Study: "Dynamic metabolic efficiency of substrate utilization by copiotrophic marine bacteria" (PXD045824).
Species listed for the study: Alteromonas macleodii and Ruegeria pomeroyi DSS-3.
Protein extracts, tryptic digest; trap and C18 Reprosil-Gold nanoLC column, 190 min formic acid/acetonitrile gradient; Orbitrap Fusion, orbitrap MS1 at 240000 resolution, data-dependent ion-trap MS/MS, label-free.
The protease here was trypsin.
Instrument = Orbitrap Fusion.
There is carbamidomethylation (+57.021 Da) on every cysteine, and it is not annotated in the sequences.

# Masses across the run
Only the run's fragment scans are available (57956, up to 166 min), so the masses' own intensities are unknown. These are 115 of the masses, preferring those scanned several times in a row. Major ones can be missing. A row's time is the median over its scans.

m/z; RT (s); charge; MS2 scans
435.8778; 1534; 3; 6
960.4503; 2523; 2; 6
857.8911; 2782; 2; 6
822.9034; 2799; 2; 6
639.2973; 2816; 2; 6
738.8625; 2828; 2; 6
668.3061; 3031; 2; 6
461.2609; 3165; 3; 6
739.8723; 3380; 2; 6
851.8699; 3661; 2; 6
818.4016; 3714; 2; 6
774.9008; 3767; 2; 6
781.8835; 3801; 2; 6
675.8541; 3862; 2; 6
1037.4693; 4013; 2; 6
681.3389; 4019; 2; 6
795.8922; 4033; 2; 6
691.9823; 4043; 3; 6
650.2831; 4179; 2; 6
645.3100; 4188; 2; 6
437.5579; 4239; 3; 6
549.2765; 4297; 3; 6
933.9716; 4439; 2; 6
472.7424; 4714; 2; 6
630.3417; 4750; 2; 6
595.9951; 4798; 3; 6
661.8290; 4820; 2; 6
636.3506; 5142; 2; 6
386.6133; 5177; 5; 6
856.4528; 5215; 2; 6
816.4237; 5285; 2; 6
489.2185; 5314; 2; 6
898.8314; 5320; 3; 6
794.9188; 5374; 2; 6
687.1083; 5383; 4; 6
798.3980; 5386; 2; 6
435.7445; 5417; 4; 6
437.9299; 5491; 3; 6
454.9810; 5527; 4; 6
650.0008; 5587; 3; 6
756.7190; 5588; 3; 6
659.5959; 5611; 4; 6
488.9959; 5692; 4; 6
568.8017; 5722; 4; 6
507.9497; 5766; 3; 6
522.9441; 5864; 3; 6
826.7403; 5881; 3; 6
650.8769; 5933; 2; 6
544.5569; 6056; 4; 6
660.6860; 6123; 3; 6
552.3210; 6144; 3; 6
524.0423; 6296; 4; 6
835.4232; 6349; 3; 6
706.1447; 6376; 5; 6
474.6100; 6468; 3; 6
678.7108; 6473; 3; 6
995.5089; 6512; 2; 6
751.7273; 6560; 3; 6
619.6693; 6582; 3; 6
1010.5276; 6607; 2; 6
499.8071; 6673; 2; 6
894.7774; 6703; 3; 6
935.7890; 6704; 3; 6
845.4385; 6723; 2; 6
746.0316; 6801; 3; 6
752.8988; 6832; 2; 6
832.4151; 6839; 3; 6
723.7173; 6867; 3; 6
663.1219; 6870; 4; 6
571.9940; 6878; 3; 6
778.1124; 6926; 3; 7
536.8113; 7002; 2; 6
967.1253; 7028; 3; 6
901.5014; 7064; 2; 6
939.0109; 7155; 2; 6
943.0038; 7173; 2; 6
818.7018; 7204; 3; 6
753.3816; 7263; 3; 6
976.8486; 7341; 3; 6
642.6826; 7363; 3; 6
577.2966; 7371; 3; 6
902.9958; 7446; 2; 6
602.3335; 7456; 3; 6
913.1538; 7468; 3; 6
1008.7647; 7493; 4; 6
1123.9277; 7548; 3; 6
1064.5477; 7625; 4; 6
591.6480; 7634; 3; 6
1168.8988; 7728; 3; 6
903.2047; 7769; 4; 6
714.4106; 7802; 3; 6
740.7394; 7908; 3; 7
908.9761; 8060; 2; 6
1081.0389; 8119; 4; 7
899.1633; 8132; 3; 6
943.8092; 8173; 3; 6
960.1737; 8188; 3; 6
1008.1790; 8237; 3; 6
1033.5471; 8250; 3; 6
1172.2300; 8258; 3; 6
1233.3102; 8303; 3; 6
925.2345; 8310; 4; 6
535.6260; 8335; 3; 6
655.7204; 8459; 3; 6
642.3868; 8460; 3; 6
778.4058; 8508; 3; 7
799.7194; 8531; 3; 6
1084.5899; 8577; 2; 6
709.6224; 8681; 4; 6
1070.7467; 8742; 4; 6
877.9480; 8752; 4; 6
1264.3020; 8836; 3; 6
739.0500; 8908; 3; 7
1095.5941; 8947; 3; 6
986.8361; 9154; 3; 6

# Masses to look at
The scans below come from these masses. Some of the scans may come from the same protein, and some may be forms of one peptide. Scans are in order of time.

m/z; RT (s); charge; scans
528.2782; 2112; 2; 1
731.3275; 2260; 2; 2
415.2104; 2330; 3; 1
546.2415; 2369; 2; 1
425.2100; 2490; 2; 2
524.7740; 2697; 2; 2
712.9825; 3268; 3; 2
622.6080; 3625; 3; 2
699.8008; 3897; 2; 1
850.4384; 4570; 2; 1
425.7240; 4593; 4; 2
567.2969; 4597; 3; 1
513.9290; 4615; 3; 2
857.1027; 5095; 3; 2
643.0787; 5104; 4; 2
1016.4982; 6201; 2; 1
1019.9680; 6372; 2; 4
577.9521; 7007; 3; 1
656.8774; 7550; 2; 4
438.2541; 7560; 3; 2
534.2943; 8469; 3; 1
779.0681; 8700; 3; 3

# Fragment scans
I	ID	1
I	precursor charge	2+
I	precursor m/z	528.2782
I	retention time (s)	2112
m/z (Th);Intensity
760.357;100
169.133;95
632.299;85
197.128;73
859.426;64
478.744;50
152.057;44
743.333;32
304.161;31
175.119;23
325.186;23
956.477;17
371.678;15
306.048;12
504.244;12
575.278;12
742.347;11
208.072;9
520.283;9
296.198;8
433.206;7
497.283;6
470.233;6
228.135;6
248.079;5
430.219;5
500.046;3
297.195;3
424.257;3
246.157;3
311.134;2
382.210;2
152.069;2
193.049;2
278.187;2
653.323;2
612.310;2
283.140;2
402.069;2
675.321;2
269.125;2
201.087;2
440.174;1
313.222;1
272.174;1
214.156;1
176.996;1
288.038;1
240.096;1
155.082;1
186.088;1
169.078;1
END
Leading candidate: VPVQGAAEER
Match probability: 99%
From: ATP-dependent helicase, DEAD/DEAH box family (SPO3098, Q5LNV5)
What each peak is: 169.133 a2, 175.119 y1, 186.088 internal QG, 197.128 b2, 201.087 internal AE, 228.135 internal VQ, 278.187 b3-H2O, 296.198 b3, 304.161 y2, 325.186 internal PVQ, 371.678 y7-H2O++, 382.210 internal PVQG, 424.257 b4, 430.219 y8++, 433.206 y3, 470.233 y9-NH3++, 478.744 y9++, 504.244 y4, 575.278 y5, 632.299 y6, 742.347 y7-H2O, 743.333 y7-NH3, 760.357 y7, 859.426 y8, 956.477 y9

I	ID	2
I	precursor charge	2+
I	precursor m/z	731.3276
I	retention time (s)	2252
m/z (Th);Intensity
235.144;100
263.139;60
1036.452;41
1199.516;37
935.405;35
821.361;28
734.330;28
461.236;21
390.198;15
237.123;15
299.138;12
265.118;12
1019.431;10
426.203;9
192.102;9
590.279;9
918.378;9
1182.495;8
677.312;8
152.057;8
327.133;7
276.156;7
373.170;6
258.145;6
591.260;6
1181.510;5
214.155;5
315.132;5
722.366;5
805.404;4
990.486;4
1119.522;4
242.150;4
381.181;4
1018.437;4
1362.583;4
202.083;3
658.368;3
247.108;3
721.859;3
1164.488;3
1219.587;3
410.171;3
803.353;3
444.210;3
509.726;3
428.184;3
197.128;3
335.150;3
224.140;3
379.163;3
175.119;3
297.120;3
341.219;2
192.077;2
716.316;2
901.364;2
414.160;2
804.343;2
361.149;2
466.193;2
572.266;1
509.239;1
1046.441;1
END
Leading candidate: VYYTNSGSEANEK
Match probability: 99%
From: Taurine--pyruvate aminotransferase (tpa, Q5LVM7)
What each peak is: 202.083 internal NS, 235.144 a2, 237.123 internal YT-CO, 247.108 internal YT-H2O, 258.145 y2-H2O, 263.139 b2, 265.118 internal YT, 276.156 y2, 297.120 internal EAN-H2O, 299.138 internal YY-CO, 315.132 internal EAN, 327.133 internal YY, 361.149 internal YTN-H2O, 373.170 y3-NH3, 379.163 internal YTN, 390.198 y3, 410.171 internal YYT-H2O, 426.203 b3, 428.184 internal YYT, 444.210 y4-NH3, 461.236 y4, 466.193 internal YTNS, 509.239 b4-H2O, 509.726 y10-H2O++, 572.266 y5-H2O, 590.279 y5, 591.260 y11-H2O++, 677.312 y6, 716.316 y7-H2O, 734.330 y7, 803.353 y8-H2O, 804.343 y8-NH3, 821.361 y8, 918.378 y9-NH3, 935.405 y9, 1018.437 y10-H2O, 1019.431 y10-NH3, 1036.452 y10, 1181.510 y11-H2O, 1182.495 y11-NH3, 1199.516 y11, 1362.583 y12

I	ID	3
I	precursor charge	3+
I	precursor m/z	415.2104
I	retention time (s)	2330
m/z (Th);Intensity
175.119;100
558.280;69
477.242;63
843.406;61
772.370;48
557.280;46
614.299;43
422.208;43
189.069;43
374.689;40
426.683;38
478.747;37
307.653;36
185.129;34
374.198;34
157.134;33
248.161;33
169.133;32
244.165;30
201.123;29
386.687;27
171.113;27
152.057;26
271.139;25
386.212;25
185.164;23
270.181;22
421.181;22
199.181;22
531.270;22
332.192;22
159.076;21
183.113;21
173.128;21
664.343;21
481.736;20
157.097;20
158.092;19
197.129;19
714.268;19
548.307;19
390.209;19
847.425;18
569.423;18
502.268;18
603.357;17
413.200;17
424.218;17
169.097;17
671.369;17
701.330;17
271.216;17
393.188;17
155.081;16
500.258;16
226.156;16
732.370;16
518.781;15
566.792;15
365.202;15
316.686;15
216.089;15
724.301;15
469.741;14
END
Leading candidate: MGVLAGTHSTNR
Match probability: 99%
From: Transcriptional regulator, LysR family (SPOA0165, Q5LL62)
What each peak is: 158.092 y1-NH3, 175.119 y1, 189.069 b2, 270.181 internal GVL, 307.653 y5++, 386.687 y7++, 390.209 y3, 413.200 y8-H2O++, 422.208 y8++, 469.741 y9-H2O++, 477.242 y4, 478.747 y9++, 614.299 y5, 772.370 y7, 843.406 y8

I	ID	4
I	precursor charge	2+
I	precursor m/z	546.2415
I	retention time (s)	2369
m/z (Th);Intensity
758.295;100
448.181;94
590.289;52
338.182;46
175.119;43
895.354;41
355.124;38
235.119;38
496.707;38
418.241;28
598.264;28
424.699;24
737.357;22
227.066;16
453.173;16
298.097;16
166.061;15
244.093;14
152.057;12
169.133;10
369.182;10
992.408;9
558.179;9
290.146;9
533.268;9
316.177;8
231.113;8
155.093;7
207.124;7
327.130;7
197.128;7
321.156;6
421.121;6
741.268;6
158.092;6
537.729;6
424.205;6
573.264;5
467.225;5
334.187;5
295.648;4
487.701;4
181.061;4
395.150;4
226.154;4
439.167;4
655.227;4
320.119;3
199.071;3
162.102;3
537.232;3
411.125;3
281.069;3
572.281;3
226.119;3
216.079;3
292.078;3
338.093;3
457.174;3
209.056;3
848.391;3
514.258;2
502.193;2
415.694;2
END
Leading candidate: VPHCMEYR
Match probability: 99%
From: Taurine--pyruvate aminotransferase (tpa, Q5LVM7)
What each peak is: 158.092 y1-NH3, 169.133 a2, 175.119 y1, 197.128 b2, 207.124 internal PH-CO, 235.119 internal PH, 292.078 internal CM, 298.097 internal HC, 316.177 b3-H2O, 321.156 y2-NH3, 334.187 b3, 338.182 y2, 395.150 internal PHC, 421.121 internal CME, 448.181 y6++, 467.225 y3, 487.701 y7-H2O++, 496.707 y7++, 537.232 precursor-H2O++, 537.729 precursor-NH3++, 558.179 internal HCME, 598.264 y4, 655.227 internal PHCME, 741.268 y5-NH3, 758.295 y5, 895.354 y6, 992.408 y7

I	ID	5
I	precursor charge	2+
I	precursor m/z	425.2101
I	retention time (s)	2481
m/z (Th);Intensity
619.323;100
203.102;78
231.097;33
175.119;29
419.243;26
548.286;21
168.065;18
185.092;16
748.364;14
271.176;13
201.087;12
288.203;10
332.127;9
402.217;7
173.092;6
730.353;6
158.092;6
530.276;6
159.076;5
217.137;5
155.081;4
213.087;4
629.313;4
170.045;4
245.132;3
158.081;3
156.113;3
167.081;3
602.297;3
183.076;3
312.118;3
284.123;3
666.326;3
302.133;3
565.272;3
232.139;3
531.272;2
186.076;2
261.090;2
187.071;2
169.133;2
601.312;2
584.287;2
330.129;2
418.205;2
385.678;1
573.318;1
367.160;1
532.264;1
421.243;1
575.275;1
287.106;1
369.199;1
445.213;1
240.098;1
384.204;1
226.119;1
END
Leading candidate: TEAEMLR
Match probability: 99%
From: DNA-directed RNA polymerase subunit alpha (rpoA, Q5LW32)
What each peak is: 158.092 y1-NH3, 173.092 internal EA-CO, 175.119 y1, 183.076 internal EA-H2O, 201.087 internal EA, 203.102 a2, 213.087 b2-H2O, 217.137 internal ML-CO, 231.097 b2, 245.132 internal ML, 261.090 internal EM, 271.176 y2-NH3, 284.123 b3-H2O, 288.203 y2, 302.133 b3, 312.118 internal EAE-H2O, 330.129 internal EAE, 332.127 internal AEM, 402.217 y3-NH3, 419.243 y3, 445.213 internal AEML, 530.276 y4-H2O, 548.286 y4, 601.312 y5-H2O, 602.297 y5-NH3, 619.323 y5, 730.353 y6-H2O, 748.364 y6

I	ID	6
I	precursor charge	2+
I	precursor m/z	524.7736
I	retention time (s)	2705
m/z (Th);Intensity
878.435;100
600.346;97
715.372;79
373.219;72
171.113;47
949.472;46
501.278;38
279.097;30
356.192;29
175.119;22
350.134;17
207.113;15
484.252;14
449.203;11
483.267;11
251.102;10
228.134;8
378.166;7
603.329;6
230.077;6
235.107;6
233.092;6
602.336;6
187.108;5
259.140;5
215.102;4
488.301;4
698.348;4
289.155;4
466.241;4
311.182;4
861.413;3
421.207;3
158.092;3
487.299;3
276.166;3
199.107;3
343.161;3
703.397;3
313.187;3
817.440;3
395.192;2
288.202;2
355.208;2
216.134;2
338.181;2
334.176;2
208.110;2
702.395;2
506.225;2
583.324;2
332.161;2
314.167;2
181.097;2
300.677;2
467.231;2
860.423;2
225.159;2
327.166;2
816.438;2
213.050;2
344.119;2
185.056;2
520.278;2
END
Leading candidate: VAYDVQPTR
Match probability: 99%
From: DNA-directed RNA polymerase subunit alpha (rpoA, Q5LW32)
What each peak is: 158.092 y1-NH3, 171.113 b2, 175.119 y1, 181.097 internal PT-H2O, 187.108 internal DV-CO, 199.107 internal PT, 207.113 internal AY-CO, 215.102 internal DV, 228.134 internal VQ, 235.107 internal AY, 251.102 internal YD-CO, 259.140 y2-NH3, 276.166 y2, 279.097 internal YD, 300.677 y5++, 327.166 internal QPT, 334.176 b3, 343.161 internal DVQ, 350.134 internal AYD, 355.208 y3-H2O, 356.192 y3-NH3, 373.219 y3, 378.166 internal YDV, 421.207 a4, 449.203 b4, 483.267 y4-H2O, 484.252 y4-NH3, 501.278 y4, 506.225 internal YDVQ, 583.324 y5-NH3, 600.346 y5, 698.348 y6-NH3, 715.372 y6, 860.423 y7-H2O, 861.413 y7-NH3, 878.435 y7, 949.472 y8

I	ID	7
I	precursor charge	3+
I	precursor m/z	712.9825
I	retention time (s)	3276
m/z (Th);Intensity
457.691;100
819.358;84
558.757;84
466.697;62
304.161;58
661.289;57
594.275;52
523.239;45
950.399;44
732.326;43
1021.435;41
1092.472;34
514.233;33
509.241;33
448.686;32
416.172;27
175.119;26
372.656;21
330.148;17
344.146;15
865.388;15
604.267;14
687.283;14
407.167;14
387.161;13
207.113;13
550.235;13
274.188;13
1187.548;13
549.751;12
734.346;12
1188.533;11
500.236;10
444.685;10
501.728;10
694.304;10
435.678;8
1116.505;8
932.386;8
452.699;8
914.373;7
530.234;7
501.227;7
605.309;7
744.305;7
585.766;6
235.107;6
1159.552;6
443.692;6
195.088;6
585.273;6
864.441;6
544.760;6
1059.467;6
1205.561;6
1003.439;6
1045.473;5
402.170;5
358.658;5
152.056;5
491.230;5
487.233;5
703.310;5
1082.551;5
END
Leading candidate: DRDYHGSTLAAMSAGGQDER
Match probability: 99%
From: Taurine--pyruvate aminotransferase (tpa, Q5LVM7)
What each peak is: 175.119 y1, 195.088 internal HG, 304.161 y2, 344.146 b5++, 372.656 b6++, 387.161 b3, 407.167 b7-H2O++, 416.172 b7++, 457.691 b8-H2O++, 466.697 b8++, 514.233 b9-H2O++, 523.239 b9++, 549.751 b10-H2O++, 558.757 b10++, 585.273 b11-H2O++, 585.766 b11-NH3++, 594.275 b11++, 604.267 y5, 661.289 y6, 687.283 b5, 694.304 b13-H2O++, 703.310 b13++, 732.326 y7, 744.305 b6, 819.358 y8, 914.373 b8-H2O, 932.386 b8, 950.399 y9, 1021.435 y10, 1045.473 b9, 1092.472 y11, 1116.505 b10, 1159.552 a11, 1187.548 b11, 1188.533 y12-NH3, 1205.561 y12

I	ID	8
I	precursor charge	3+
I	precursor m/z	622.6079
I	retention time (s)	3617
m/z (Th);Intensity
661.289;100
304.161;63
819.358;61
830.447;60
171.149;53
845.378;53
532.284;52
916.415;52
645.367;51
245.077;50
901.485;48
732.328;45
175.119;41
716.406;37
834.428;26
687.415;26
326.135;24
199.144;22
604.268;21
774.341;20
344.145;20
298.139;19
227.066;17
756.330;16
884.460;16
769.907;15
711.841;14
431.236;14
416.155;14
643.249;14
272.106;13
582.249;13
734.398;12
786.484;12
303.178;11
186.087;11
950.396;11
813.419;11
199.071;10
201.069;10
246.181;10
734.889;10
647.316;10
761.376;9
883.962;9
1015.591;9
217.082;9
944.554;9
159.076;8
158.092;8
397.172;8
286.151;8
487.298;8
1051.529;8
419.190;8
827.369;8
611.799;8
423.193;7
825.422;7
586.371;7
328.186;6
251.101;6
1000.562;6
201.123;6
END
Against scan 7, this peptide measures about 271.12 Da lighter. The peaks in common include scan 7's y1, y2, y5, y6, y7, y8 and y9. Moved by the same mass, divided by the ion's charge: scan 7's b5 to 416.155 (b3 here), b9 to 774.341 (b7 here), b10 to 845.378 (b8 here), b10++ to 423.193 (b8++ here), b11 to 916.415 (b9 here).
Leading candidate: DYHGSTLAAMSAGGQDER
Match probability: 99%
From: Taurine--pyruvate aminotransferase (tpa, Q5LVM7)
What each peak is: 158.092 y1-NH3, 159.076 internal SA, 175.119 y1, 186.087 internal GQ, 251.101 a2, 286.151 y2-H2O, 304.161 y2, 416.155 b3, 419.190 y3, 423.193 b8++, 604.268 y5, 643.249 b6-H2O, 661.289 y6, 732.328 y7, 756.330 b7-H2O, 774.341 b7, 819.358 y8, 827.369 b8-H2O, 845.378 b8, 916.415 b9, 950.396 y9
Looks chimeric with: EDVANALTQQR [z=2] - 245.077 b2, 303.178 y2, 344.145 b3, 431.236 y3, 532.284 y4, 645.367 y5, 716.406 y6, 830.447 y7, 901.485 y8

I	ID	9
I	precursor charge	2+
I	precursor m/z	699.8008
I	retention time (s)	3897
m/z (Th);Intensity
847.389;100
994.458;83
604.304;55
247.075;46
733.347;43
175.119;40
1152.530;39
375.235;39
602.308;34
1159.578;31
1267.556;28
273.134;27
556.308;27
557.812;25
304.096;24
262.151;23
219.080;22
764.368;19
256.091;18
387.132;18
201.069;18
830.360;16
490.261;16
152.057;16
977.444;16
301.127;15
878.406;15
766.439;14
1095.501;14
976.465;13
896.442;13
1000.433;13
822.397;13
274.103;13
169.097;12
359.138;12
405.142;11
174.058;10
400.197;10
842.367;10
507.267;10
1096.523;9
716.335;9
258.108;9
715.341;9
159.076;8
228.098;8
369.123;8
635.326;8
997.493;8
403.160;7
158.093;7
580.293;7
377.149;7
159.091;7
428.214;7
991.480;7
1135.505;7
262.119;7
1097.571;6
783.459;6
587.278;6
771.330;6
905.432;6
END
Leading candidate: MDGTFNENDLSR
Match probability: 99%
From: Taurine--pyruvate aminotransferase (tpa, Q5LVM7)
What each peak is: 158.093 y1-NH3, 159.076 internal GT, 175.119 y1, 219.080 a2, 247.075 b2, 256.091 internal DGT-H2O, 262.119 internal FN, 262.151 y2, 274.103 internal DGT, 304.096 b3, 375.235 y3, 377.149 a4, 387.132 b4-H2O, 405.142 b4, 490.261 y4, 587.278 y5-NH3, 604.304 y5, 715.341 y6-H2O, 733.347 y6, 830.360 y7-NH3, 847.389 y7, 994.458 y8, 1095.501 y9, 1135.505 y10-NH3, 1152.530 y10, 1267.556 y11

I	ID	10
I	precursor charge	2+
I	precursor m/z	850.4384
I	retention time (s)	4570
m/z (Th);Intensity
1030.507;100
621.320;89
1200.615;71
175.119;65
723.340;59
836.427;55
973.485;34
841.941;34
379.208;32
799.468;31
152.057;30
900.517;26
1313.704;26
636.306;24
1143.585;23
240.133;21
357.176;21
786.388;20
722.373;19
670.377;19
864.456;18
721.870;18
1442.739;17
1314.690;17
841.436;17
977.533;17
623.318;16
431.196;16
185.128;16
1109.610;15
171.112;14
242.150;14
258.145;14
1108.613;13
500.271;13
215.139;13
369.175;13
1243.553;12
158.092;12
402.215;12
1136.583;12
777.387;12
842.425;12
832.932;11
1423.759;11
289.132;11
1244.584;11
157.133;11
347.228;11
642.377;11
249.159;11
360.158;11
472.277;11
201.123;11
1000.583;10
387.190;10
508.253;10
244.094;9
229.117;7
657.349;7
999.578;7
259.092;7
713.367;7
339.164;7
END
Leading candidate: KEELGLGHLSGAEFGR
Match probability: 99%
From: Taurine--pyruvate aminotransferase (tpa, Q5LVM7)
What each peak is: 158.092 y1-NH3, 171.112 internal LG, 175.119 y1, 201.123 internal LS, 240.133 b2-H2O, 258.145 b2, 259.092 internal EE, 369.175 b3-H2O, 379.208 y3, 387.190 b3, 472.277 a4, 500.271 b4, 508.253 y4, 636.306 y6, 642.377 a6, 657.349 y13++, 670.377 b6, 713.367 y14-NH3++, 721.870 y14++, 722.373 y14++ iso1, 723.340 y7, 777.387 y15-H2O++, 786.388 y15++, 836.427 y8, 841.436 precursor-H2O++, 841.941 precursor-H2O++ iso1, 864.456 b8, 973.485 y9, 977.533 b9, 1030.507 y10, 1143.585 y11, 1200.615 y12, 1313.704 y13, 1442.739 y14
Looks chimeric with: IAEEQQVTPNQLLSK [z=2] - 185.128 b2, 347.228 y3, 799.468 y7, 900.517 y8, 999.578 y9

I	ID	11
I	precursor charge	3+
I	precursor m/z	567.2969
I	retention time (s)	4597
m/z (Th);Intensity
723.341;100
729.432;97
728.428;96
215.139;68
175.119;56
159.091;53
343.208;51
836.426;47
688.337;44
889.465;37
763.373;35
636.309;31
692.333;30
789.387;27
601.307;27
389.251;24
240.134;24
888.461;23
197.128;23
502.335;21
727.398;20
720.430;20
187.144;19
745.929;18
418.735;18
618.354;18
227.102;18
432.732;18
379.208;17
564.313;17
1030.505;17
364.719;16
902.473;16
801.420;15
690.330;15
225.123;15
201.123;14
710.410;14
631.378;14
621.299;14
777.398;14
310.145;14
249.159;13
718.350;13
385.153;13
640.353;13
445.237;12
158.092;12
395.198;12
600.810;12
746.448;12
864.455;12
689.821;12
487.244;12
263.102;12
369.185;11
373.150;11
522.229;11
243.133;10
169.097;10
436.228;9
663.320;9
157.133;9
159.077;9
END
Same neutral mass as scan 10, in a different charge state and at about the same time. The peaks in common include scan 10's b8, y1, y3, y6, y7, y8 and y10.
Leading candidate: KEELGLGHLSGAEFGR
Match probability: 99%
From: Taurine--pyruvate aminotransferase (tpa, Q5LVM7)
What each peak is: 158.092 y1-NH3, 175.119 y1, 240.134 b2-H2O, 310.145 y6-NH3++, 379.208 y3, 432.732 b8++, 487.244 y9++, 600.810 y12++, 636.309 y6, 723.341 y7, 727.398 b7, 836.426 y8, 864.455 b8, 1030.505 y10
Looks chimeric with: EICPEITLR [z=2] - 243.133 b2, 389.251 y3, 502.335 y4, 631.378 y5, 728.428 y6, 888.461 y7

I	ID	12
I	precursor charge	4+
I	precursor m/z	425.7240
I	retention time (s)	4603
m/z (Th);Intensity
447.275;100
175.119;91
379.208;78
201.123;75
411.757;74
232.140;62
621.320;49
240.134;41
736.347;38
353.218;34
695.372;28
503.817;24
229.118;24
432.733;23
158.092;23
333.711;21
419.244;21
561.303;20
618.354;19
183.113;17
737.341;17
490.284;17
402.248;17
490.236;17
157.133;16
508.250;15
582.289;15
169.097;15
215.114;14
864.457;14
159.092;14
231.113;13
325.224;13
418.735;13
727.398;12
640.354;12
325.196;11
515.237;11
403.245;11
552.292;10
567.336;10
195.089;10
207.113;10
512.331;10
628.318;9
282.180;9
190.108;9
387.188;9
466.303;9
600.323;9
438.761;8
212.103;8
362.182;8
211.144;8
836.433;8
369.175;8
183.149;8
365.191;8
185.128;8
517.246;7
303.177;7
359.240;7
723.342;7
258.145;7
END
The same neutral mass as scan 11, at another charge and at about the same time. The peaks in common include that scan's b7, b8, b8++, y1, y3, y7 and y8.
Leading candidate: KEELGLGHLSGAEFGR
Match probability: 99%
From: Taurine--pyruvate aminotransferase (tpa, Q5LVM7)
What each peak is: 158.092 y1-NH3, 175.119 y1, 190.108 y3++, 215.114 y2-NH3, 232.140 y2, 240.134 b2-H2O, 258.145 b2, 362.182 y3-NH3, 365.191 internal GLGH, 369.175 b3-H2O, 379.208 y3, 387.188 b3, 432.733 b8++, 490.236 y4-H2O, 508.250 y4, 552.292 b11-H2O++, 561.303 b11++, 723.342 y7, 727.398 b7, 836.433 y8, 864.457 b8

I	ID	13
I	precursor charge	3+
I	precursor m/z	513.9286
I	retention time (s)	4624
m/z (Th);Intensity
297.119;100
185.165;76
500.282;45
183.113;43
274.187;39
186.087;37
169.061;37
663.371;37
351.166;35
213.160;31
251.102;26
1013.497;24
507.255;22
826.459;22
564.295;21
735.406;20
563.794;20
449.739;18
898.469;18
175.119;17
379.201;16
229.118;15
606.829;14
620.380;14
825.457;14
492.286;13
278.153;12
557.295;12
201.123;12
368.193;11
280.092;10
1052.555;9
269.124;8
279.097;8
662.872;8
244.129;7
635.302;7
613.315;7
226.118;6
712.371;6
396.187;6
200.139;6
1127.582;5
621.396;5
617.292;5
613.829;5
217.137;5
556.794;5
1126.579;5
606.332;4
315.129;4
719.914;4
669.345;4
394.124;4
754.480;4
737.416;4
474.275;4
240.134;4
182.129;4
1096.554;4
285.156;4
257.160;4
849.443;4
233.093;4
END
Leading candidate: EGQVLDYDKLTMK
Match probability: 99%
From: DNA-directed RNA polymerase subunit alpha (rpoA, Q5LW32)
What each peak is: 169.061 b2-H2O, 278.153 y2, 285.156 internal GQV, 297.119 b3-H2O, 315.129 b3, 379.201 y3, 394.124 internal DYD, 396.187 b4-H2O, 449.739 y7++, 474.275 y4-H2O, 492.286 y4, 507.255 y8++, 563.794 y9++, 564.295 y9++ iso1, 620.380 y5, 735.406 y6, 898.469 y7, 1013.497 y8, 1126.579 y9, 1127.582 y9 iso1

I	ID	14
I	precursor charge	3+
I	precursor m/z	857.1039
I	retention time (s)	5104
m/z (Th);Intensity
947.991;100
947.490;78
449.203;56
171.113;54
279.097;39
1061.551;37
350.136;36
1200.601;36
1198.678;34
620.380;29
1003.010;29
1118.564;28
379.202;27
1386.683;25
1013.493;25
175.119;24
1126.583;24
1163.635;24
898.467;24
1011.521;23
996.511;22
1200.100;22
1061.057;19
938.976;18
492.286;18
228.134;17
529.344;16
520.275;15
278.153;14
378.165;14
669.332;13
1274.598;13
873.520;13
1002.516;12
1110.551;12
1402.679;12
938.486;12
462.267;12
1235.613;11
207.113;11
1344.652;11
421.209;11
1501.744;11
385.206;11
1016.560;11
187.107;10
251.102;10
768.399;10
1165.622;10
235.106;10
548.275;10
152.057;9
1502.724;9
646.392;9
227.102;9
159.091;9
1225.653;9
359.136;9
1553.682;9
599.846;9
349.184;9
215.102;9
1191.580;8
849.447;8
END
Against scan 13, this peptide measures about 1029.53 Da heavier. The peaks in common include scan 13's y2, y3, y4, y5, y7, y8 and y9. Moved by the same mass: that scan's b3 to 1344.652 (b12 here).
Leading candidate: VAYDVQPTREGQVLDYDKLTMK
Match probability: 99%
From: DNA-directed RNA polymerase subunit alpha (rpoA, Q5LW32)
What each peak is: 171.113 b2, 187.107 internal DV-CO, 207.113 internal AY-CO, 215.102 internal DV, 228.134 internal VQ, 235.106 internal AY, 251.102 internal YD-CO, 278.153 y2, 279.097 internal YD, 350.136 internal AYD, 378.165 internal YDV, 379.202 y3, 421.209 a4, 449.203 b4, 492.286 y4, 520.275 a5, 548.275 b5, 620.380 y5, 669.332 internal PTREGQ, 898.467 y7, 938.486 y16-H2O++, 938.976 y16-NH3++, 947.490 y16++, 947.991 y16++ iso1, 1002.516 y17-H2O++, 1003.010 y17-NH3++, 1011.521 y17++, 1013.493 y8, 1061.057 y18++, 1061.551 y18++ iso1, 1118.564 y19++, 1126.583 y9, 1191.580 y20-NH3++, 1200.100 y20++, 1200.601 y20++ iso1, 1225.653 y10, 1235.613 y21++, 1344.652 b12

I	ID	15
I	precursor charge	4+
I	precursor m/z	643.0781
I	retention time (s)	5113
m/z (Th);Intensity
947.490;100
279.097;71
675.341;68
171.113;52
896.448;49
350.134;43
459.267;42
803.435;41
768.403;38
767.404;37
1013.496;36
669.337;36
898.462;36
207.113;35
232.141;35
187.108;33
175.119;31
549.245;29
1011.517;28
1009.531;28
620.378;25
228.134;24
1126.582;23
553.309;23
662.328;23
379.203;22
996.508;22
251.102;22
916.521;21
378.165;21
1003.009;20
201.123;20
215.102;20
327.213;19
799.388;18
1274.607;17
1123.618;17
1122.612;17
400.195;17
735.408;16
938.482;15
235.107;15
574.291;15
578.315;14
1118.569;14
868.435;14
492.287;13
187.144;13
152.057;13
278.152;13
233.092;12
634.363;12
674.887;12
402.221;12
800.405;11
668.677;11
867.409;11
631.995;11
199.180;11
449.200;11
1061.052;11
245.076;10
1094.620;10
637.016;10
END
The same neutral mass as scan 14, in a different charge state and at about the same time. Shared peaks include scan 14's y5, y7, y8, y9, y16++, y17++, y18++ and y19++.
Leading candidate: VAYDVQPTREGQVLDYDKLTMK
Match probability: 99%
From: DNA-directed RNA polymerase subunit alpha (rpoA, Q5LW32)
What each peak is: 171.113 b2, 278.152 y2, 350.134 internal AYD, 378.165 internal YDV, 379.203 y3, 449.200 b4, 492.287 y4, 620.378 y5, 631.995 y16+++, 735.408 y6, 800.405 y20+++, 898.462 y7, 938.482 y16-H2O++, 947.490 y16++, 1003.009 y17-NH3++, 1011.517 y17++, 1013.496 y8, 1061.052 y18++, 1118.569 y19++, 1126.582 y9
Looks chimeric with: RAVPEVDELLKTDGNIR [z=3] - 175.119 y1, 327.213 b3, 459.267 y4, 553.309 b5, 574.291 y5, 675.341 y6, 767.404 b7, 803.435 y7, 896.448 b8, 916.521 y8, 1009.531 b9, 1122.612 b10

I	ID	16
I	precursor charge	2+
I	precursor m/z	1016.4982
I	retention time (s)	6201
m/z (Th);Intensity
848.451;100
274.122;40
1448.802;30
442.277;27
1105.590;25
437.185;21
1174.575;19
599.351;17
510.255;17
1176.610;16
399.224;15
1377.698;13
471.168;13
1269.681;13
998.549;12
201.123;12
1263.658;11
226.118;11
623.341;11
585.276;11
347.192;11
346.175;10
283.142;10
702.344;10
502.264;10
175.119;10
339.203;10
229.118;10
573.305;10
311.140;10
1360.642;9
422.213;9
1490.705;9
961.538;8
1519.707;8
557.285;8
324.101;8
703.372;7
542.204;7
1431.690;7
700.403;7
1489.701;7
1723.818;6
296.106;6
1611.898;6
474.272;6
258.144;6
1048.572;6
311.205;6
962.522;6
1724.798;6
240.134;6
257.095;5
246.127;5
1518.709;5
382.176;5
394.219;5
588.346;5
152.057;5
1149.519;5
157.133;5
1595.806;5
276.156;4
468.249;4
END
Leading candidate: LCYFANSAGSIPGALYAEK
Match probability: 99%
From: Taurine--pyruvate aminotransferase (tpa, Q5LVM7)
What each peak is: 201.123 internal SI, 226.118 internal PGA, 246.127 a2, 258.144 y2-H2O, 274.122 b2, 276.156 y2, 283.142 internal YF-CO, 296.106 internal CY-CO, 311.140 internal YF, 324.101 internal CY, 339.203 internal IPGA, 347.192 y3, 382.176 internal YFA, 437.185 b3, 471.168 internal CYF, 502.264 internal PGALY, 510.255 y4, 542.204 internal CYFA, 573.305 internal PGALYA, 623.341 y5, 848.451 y8, 961.538 y9, 1048.572 y10, 1105.590 y11, 1263.658 y13, 1377.698 y14, 1595.806 y16

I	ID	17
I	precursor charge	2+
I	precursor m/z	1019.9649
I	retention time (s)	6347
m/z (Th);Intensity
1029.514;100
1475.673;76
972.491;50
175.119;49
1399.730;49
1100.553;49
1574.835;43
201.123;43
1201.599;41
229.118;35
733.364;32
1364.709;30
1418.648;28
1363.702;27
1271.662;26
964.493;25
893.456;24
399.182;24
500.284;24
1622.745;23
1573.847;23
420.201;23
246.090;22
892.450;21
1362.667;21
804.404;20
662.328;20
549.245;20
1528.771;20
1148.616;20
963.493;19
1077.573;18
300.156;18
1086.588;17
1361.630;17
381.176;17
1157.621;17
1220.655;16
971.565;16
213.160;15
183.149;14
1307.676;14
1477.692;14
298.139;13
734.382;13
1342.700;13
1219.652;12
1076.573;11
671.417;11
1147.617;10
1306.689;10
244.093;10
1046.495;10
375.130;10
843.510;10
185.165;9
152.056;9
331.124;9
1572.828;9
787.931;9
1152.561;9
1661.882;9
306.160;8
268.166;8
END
Leading candidate: DISTFGGCTAGPAAALENMR
Match probability: 99%
From: Taurine--pyruvate aminotransferase (tpa, Q5LVM7)
What each peak is: 175.119 y1, 201.123 a2, 229.118 b2, 244.093 internal EN, 246.090 internal NM, 298.139 b3-H2O, 306.160 y2, 375.130 internal ENM, 420.201 y3, 549.245 y4, 662.328 y5, 733.364 y6, 804.404 y7, 972.491 y9, 1029.514 y10, 1100.553 y11, 1201.599 y12, 1361.630 y13, 1418.648 y14, 1475.673 y15, 1622.745 y16
Looks chimeric with: VLADLEGANADQTAGINIVR [z=2] - 213.160 b2, 671.417 y6, 843.510 y8, 971.565 y9, 1086.588 y10, 1157.621 y11, 1271.662 y12, 1342.700 y13, 1399.730 y14, 1528.771 y15

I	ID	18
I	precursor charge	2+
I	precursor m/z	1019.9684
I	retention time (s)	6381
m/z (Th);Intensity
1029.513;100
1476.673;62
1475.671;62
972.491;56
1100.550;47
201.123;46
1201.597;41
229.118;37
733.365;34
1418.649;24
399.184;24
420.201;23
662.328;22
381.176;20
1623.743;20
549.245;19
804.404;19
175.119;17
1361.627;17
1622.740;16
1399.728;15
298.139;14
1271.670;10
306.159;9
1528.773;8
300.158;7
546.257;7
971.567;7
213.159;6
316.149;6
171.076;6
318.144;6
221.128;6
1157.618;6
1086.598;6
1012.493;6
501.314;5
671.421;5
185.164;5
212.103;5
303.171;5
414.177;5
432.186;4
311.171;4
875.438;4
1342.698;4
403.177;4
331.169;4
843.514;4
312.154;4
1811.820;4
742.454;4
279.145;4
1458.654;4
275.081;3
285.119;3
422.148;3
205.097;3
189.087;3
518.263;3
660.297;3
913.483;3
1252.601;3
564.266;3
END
Same precursor as scan 17. Shared peaks include that scan's y9, y10, y11, y12, y13, y14, y15 and y16.
Leading candidate: DISTFGGCTAGPAAALENMR
Match probability: 99%
From: Taurine--pyruvate aminotransferase (tpa, Q5LVM7)
What each peak is: 171.076 internal ST-H2O, 175.119 y1, 189.087 internal ST, 201.123 a2, 205.097 internal FG, 229.118 b2, 275.081 internal GGC, 298.139 b3-H2O, 306.159 y2, 311.171 internal PAAA, 316.149 b3, 399.184 b4-H2O, 403.177 y3-NH3, 420.201 y3, 422.148 internal FGGC, 546.257 b5-H2O, 549.245 y4, 564.266 b5, 660.297 b7-H2O, 662.328 y5, 733.365 y6, 804.404 y7, 875.438 y8, 972.491 y9, 1012.493 y10-NH3, 1029.513 y10, 1100.550 y11, 1201.597 y12, 1361.627 y13, 1418.649 y14, 1458.654 y15-NH3, 1475.671 y15, 1476.673 y15 iso1, 1622.740 y16, 1623.743 y16 iso1
Looks chimeric with: VLADLEGANADQTAGINIVR [z=2] - 213.159 b2, 501.314 y4, 671.421 y6, 742.454 y7, 971.567 y9, 1157.618 y11, 1271.670 y12, 1342.698 y13, 1399.728 y14, 1528.773 y15

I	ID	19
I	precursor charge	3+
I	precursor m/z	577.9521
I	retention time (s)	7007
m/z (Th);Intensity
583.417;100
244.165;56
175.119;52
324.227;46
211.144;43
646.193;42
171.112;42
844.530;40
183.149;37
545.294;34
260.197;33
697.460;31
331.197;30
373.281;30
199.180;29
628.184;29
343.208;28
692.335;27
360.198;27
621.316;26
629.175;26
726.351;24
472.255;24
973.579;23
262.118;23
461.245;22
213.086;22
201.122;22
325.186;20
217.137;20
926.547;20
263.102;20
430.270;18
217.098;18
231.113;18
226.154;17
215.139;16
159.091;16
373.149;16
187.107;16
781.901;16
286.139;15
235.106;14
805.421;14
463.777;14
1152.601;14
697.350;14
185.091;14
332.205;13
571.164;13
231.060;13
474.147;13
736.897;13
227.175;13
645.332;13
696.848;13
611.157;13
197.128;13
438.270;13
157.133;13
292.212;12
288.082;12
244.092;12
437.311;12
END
Leading candidate: QDDDDGLEFNPLLLK
Match probability: 99%
From: DNA-directed RNA polymerase subunit alpha (rpoA, Q5LW32)
What each peak is: 244.092 b2, 260.197 y2, 286.139 internal DGL, 288.082 internal DDG, 292.212 y5++, 324.227 internal PLL, 325.186 internal NPL, 373.281 y3, 437.311 internal PLLL, 438.270 internal NPLL, 472.255 internal FNPL, 474.147 b4, 571.164 b5-H2O, 583.417 y5, 628.184 b6-H2O, 629.175 b6-NH3, 646.193 b6, 697.460 y6, 844.530 y7, 973.579 y8

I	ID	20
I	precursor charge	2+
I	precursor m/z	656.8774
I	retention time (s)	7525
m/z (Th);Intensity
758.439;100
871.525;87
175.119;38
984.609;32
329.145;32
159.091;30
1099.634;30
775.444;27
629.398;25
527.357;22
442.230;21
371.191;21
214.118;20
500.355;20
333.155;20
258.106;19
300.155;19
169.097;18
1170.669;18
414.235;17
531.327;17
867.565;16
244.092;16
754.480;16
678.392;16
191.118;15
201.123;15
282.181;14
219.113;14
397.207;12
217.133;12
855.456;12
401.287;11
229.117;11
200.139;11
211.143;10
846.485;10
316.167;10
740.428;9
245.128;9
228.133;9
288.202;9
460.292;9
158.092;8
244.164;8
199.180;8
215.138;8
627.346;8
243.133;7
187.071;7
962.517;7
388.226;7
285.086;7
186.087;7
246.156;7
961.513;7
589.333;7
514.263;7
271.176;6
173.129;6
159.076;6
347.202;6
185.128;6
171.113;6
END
Leading candidate: AAADLIEEVILR
Match probability: 99%
From: Taurine--pyruvate aminotransferase (tpa, Q5LVM7)
What each peak is: 158.092 y1-NH3, 159.076 internal AD-CO, 175.119 y1, 187.071 internal AD, 214.118 b3, 215.138 internal IE-CO, 229.117 internal DL, 243.133 internal IE, 258.106 internal AAD, 271.176 y2-NH3, 288.202 y2, 300.155 internal ADL, 329.145 b4, 371.191 internal AADL, 401.287 y3, 414.235 a5, 442.230 b5, 500.355 y4, 629.398 y5, 740.428 y6-H2O, 758.439 y6, 871.525 y7, 984.609 y8, 1099.634 y9, 1170.669 y10
Looks chimeric with: VTGTDAWSWDAPFALTAR [z=3] - 201.123 b2, 246.156 y2, 347.202 y3, 531.327 y5, 678.392 y6, 775.444 y7, 846.485 y8, 961.513 y9

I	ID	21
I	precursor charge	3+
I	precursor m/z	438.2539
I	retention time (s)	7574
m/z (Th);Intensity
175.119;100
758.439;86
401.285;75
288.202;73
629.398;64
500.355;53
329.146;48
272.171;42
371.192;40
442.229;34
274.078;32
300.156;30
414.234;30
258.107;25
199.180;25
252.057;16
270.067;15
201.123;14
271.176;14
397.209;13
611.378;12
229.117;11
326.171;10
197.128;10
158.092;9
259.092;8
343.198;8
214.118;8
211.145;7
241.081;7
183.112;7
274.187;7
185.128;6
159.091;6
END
Same neutral mass as scan 20, in a different charge state. The peaks in common include scan 20's b4, b5, y1, y2, y3, y4, y5 and y6.
Leading candidate: AAADLIEEVILR
Match probability: 99%
From: Taurine--pyruvate aminotransferase (tpa, Q5LVM7)
What each peak is: 158.092 y1-NH3, 175.119 y1, 201.123 internal DL-CO, 214.118 b3, 229.117 internal DL, 241.081 internal EE-H2O, 258.107 internal AAD, 259.092 internal EE, 271.176 y2-NH3, 288.202 y2, 300.156 internal ADL, 329.146 b4, 371.192 internal AADL, 401.285 y3, 414.234 a5, 442.229 b5, 500.355 y4, 629.398 y5, 758.439 y6

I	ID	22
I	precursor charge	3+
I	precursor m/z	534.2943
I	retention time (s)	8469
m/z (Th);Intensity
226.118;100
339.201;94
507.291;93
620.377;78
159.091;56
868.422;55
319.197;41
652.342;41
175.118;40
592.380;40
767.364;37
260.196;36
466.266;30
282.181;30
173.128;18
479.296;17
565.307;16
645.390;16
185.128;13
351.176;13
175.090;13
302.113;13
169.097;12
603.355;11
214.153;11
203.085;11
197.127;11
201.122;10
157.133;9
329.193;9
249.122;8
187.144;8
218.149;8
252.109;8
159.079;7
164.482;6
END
Leading candidate: PQLPALLTDWFTAK
Match probability: 99%
From: ATP-dependent helicase, DEAD/DEAH box family (SPO3098, Q5LNV5)
What each peak is: 157.133 internal AL-CO, 159.091 imm W, 169.097 internal PA, 185.128 internal AL, 201.122 y2-NH3, 218.149 y2, 226.118 b2, 249.122 internal FT, 282.181 internal LPA, 302.113 internal DW, 319.197 y3, 339.201 b3, 466.266 y4, 479.296 a5, 507.291 b5, 592.380 a6, 603.355 b6-NH3, 620.377 b6, 652.342 y5, 767.364 y6, 868.422 y7

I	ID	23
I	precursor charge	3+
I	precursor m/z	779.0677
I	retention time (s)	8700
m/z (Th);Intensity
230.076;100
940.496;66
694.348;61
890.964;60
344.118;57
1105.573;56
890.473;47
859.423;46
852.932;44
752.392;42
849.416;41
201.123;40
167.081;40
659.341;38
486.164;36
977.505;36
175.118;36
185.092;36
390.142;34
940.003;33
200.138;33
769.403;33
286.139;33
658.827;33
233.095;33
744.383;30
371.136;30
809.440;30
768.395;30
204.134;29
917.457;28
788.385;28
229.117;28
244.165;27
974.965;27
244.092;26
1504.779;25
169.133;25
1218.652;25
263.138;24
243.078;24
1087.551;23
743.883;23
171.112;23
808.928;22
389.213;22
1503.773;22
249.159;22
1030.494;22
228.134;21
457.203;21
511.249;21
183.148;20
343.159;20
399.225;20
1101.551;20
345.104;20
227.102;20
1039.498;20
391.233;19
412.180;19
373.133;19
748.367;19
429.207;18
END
Leading candidate: NDNIVYIGDLIQKTEAEMLR
Match probability: 99%
From: DNA-directed RNA polymerase subunit alpha (rpoA, Q5LW32)
What each peak is: 175.118 y1, 230.076 b2, 286.139 internal IGD, 343.159 internal DNI, 344.118 b3, 399.225 internal IGDL, 429.207 a4, 457.203 b4, 743.883 y13-NH3++, 744.383 y13-NH3++ iso1, 748.367 y6, 752.392 y13++, 808.928 y14++, 849.416 y7, 890.473 y15++, 940.003 y16++, 977.505 y8, 1087.551 y9-H2O, 1105.573 y9, 1218.652 y10, 1503.773 y13, 1504.779 y13 iso1
Looks chimeric with: EMQDEFAVASQNKAEAAQNAGK [z=3] - 204.134 y2, 389.213 y4, 659.341 y7, 788.385 y8, 859.423 y9

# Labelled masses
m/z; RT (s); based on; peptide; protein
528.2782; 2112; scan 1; VPVQGAAEER; ATP-dependent helicase, DEAD/DEAH box family (Q5LNV5)
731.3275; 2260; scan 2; VYYTNSGSEANEK; tpa
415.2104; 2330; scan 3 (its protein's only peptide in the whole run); MGVLAGTHSTNR; Transcriptional regulator, LysR family (Q5LL62) (rests on one peptide)
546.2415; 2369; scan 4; VPHCMEYR; tpa
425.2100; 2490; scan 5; TEAEMLR; rpoA
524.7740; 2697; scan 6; VAYDVQPTR; rpoA
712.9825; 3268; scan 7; DRDYHGSTLAAMSAGGQDER; tpa
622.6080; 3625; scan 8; DYHGSTLAAMSAGGQDER; tpa
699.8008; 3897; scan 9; MDGTFNENDLSR; tpa
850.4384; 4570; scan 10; KEELGLGHLSGAEFGR; tpa
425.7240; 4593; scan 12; KEELGLGHLSGAEFGR; tpa
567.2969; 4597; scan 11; KEELGLGHLSGAEFGR; tpa
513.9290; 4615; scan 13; EGQVLDYDKLTMK; rpoA
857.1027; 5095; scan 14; VAYDVQPTREGQVLDYDKLTMK; rpoA
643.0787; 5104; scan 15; VAYDVQPTREGQVLDYDKLTMK; rpoA
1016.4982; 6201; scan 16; LCYFANSAGSIPGALYAEK; tpa
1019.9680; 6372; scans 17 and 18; DISTFGGCTAGPAAALENMR; tpa
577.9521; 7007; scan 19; QDDDDGLEFNPLLLK; rpoA
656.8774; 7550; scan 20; AAADLIEEVILR; tpa
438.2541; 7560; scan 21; AAADLIEEVILR; tpa
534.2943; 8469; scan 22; PQLPALLTDWFTAK; ATP-dependent helicase, DEAD/DEAH box family (Q5LNV5)
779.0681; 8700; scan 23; NDNIVYIGDLIQKTEAEMLR; rpoA

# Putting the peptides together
- Scans 1 and 22: 2 peptides of ATP-dependent helicase, DEAD/DEAH box family (SPO3098, Q5LNV5). These scans cover residues 2-15 and 776-785 of its 802 residues.
- Scans 2, 4, 7, 8, 9, 10, 11, 12, 16, 17, 18, 20 and 21: 9 peptides of Taurine--pyruvate aminotransferase (tpa, Q5LVM7). These scans cover residues 1-12, 86-104, 115-127, 151-170, 184-219 and 328-347 of its 465 residues.
- Scans 5, 6, 13, 14, 15, 19 and 23: 6 peptides of DNA-directed RNA polymerase subunit alpha (rpoA, Q5LW32). These scans cover residues 182-203, 242-256 and 273-292 of its 338 residues.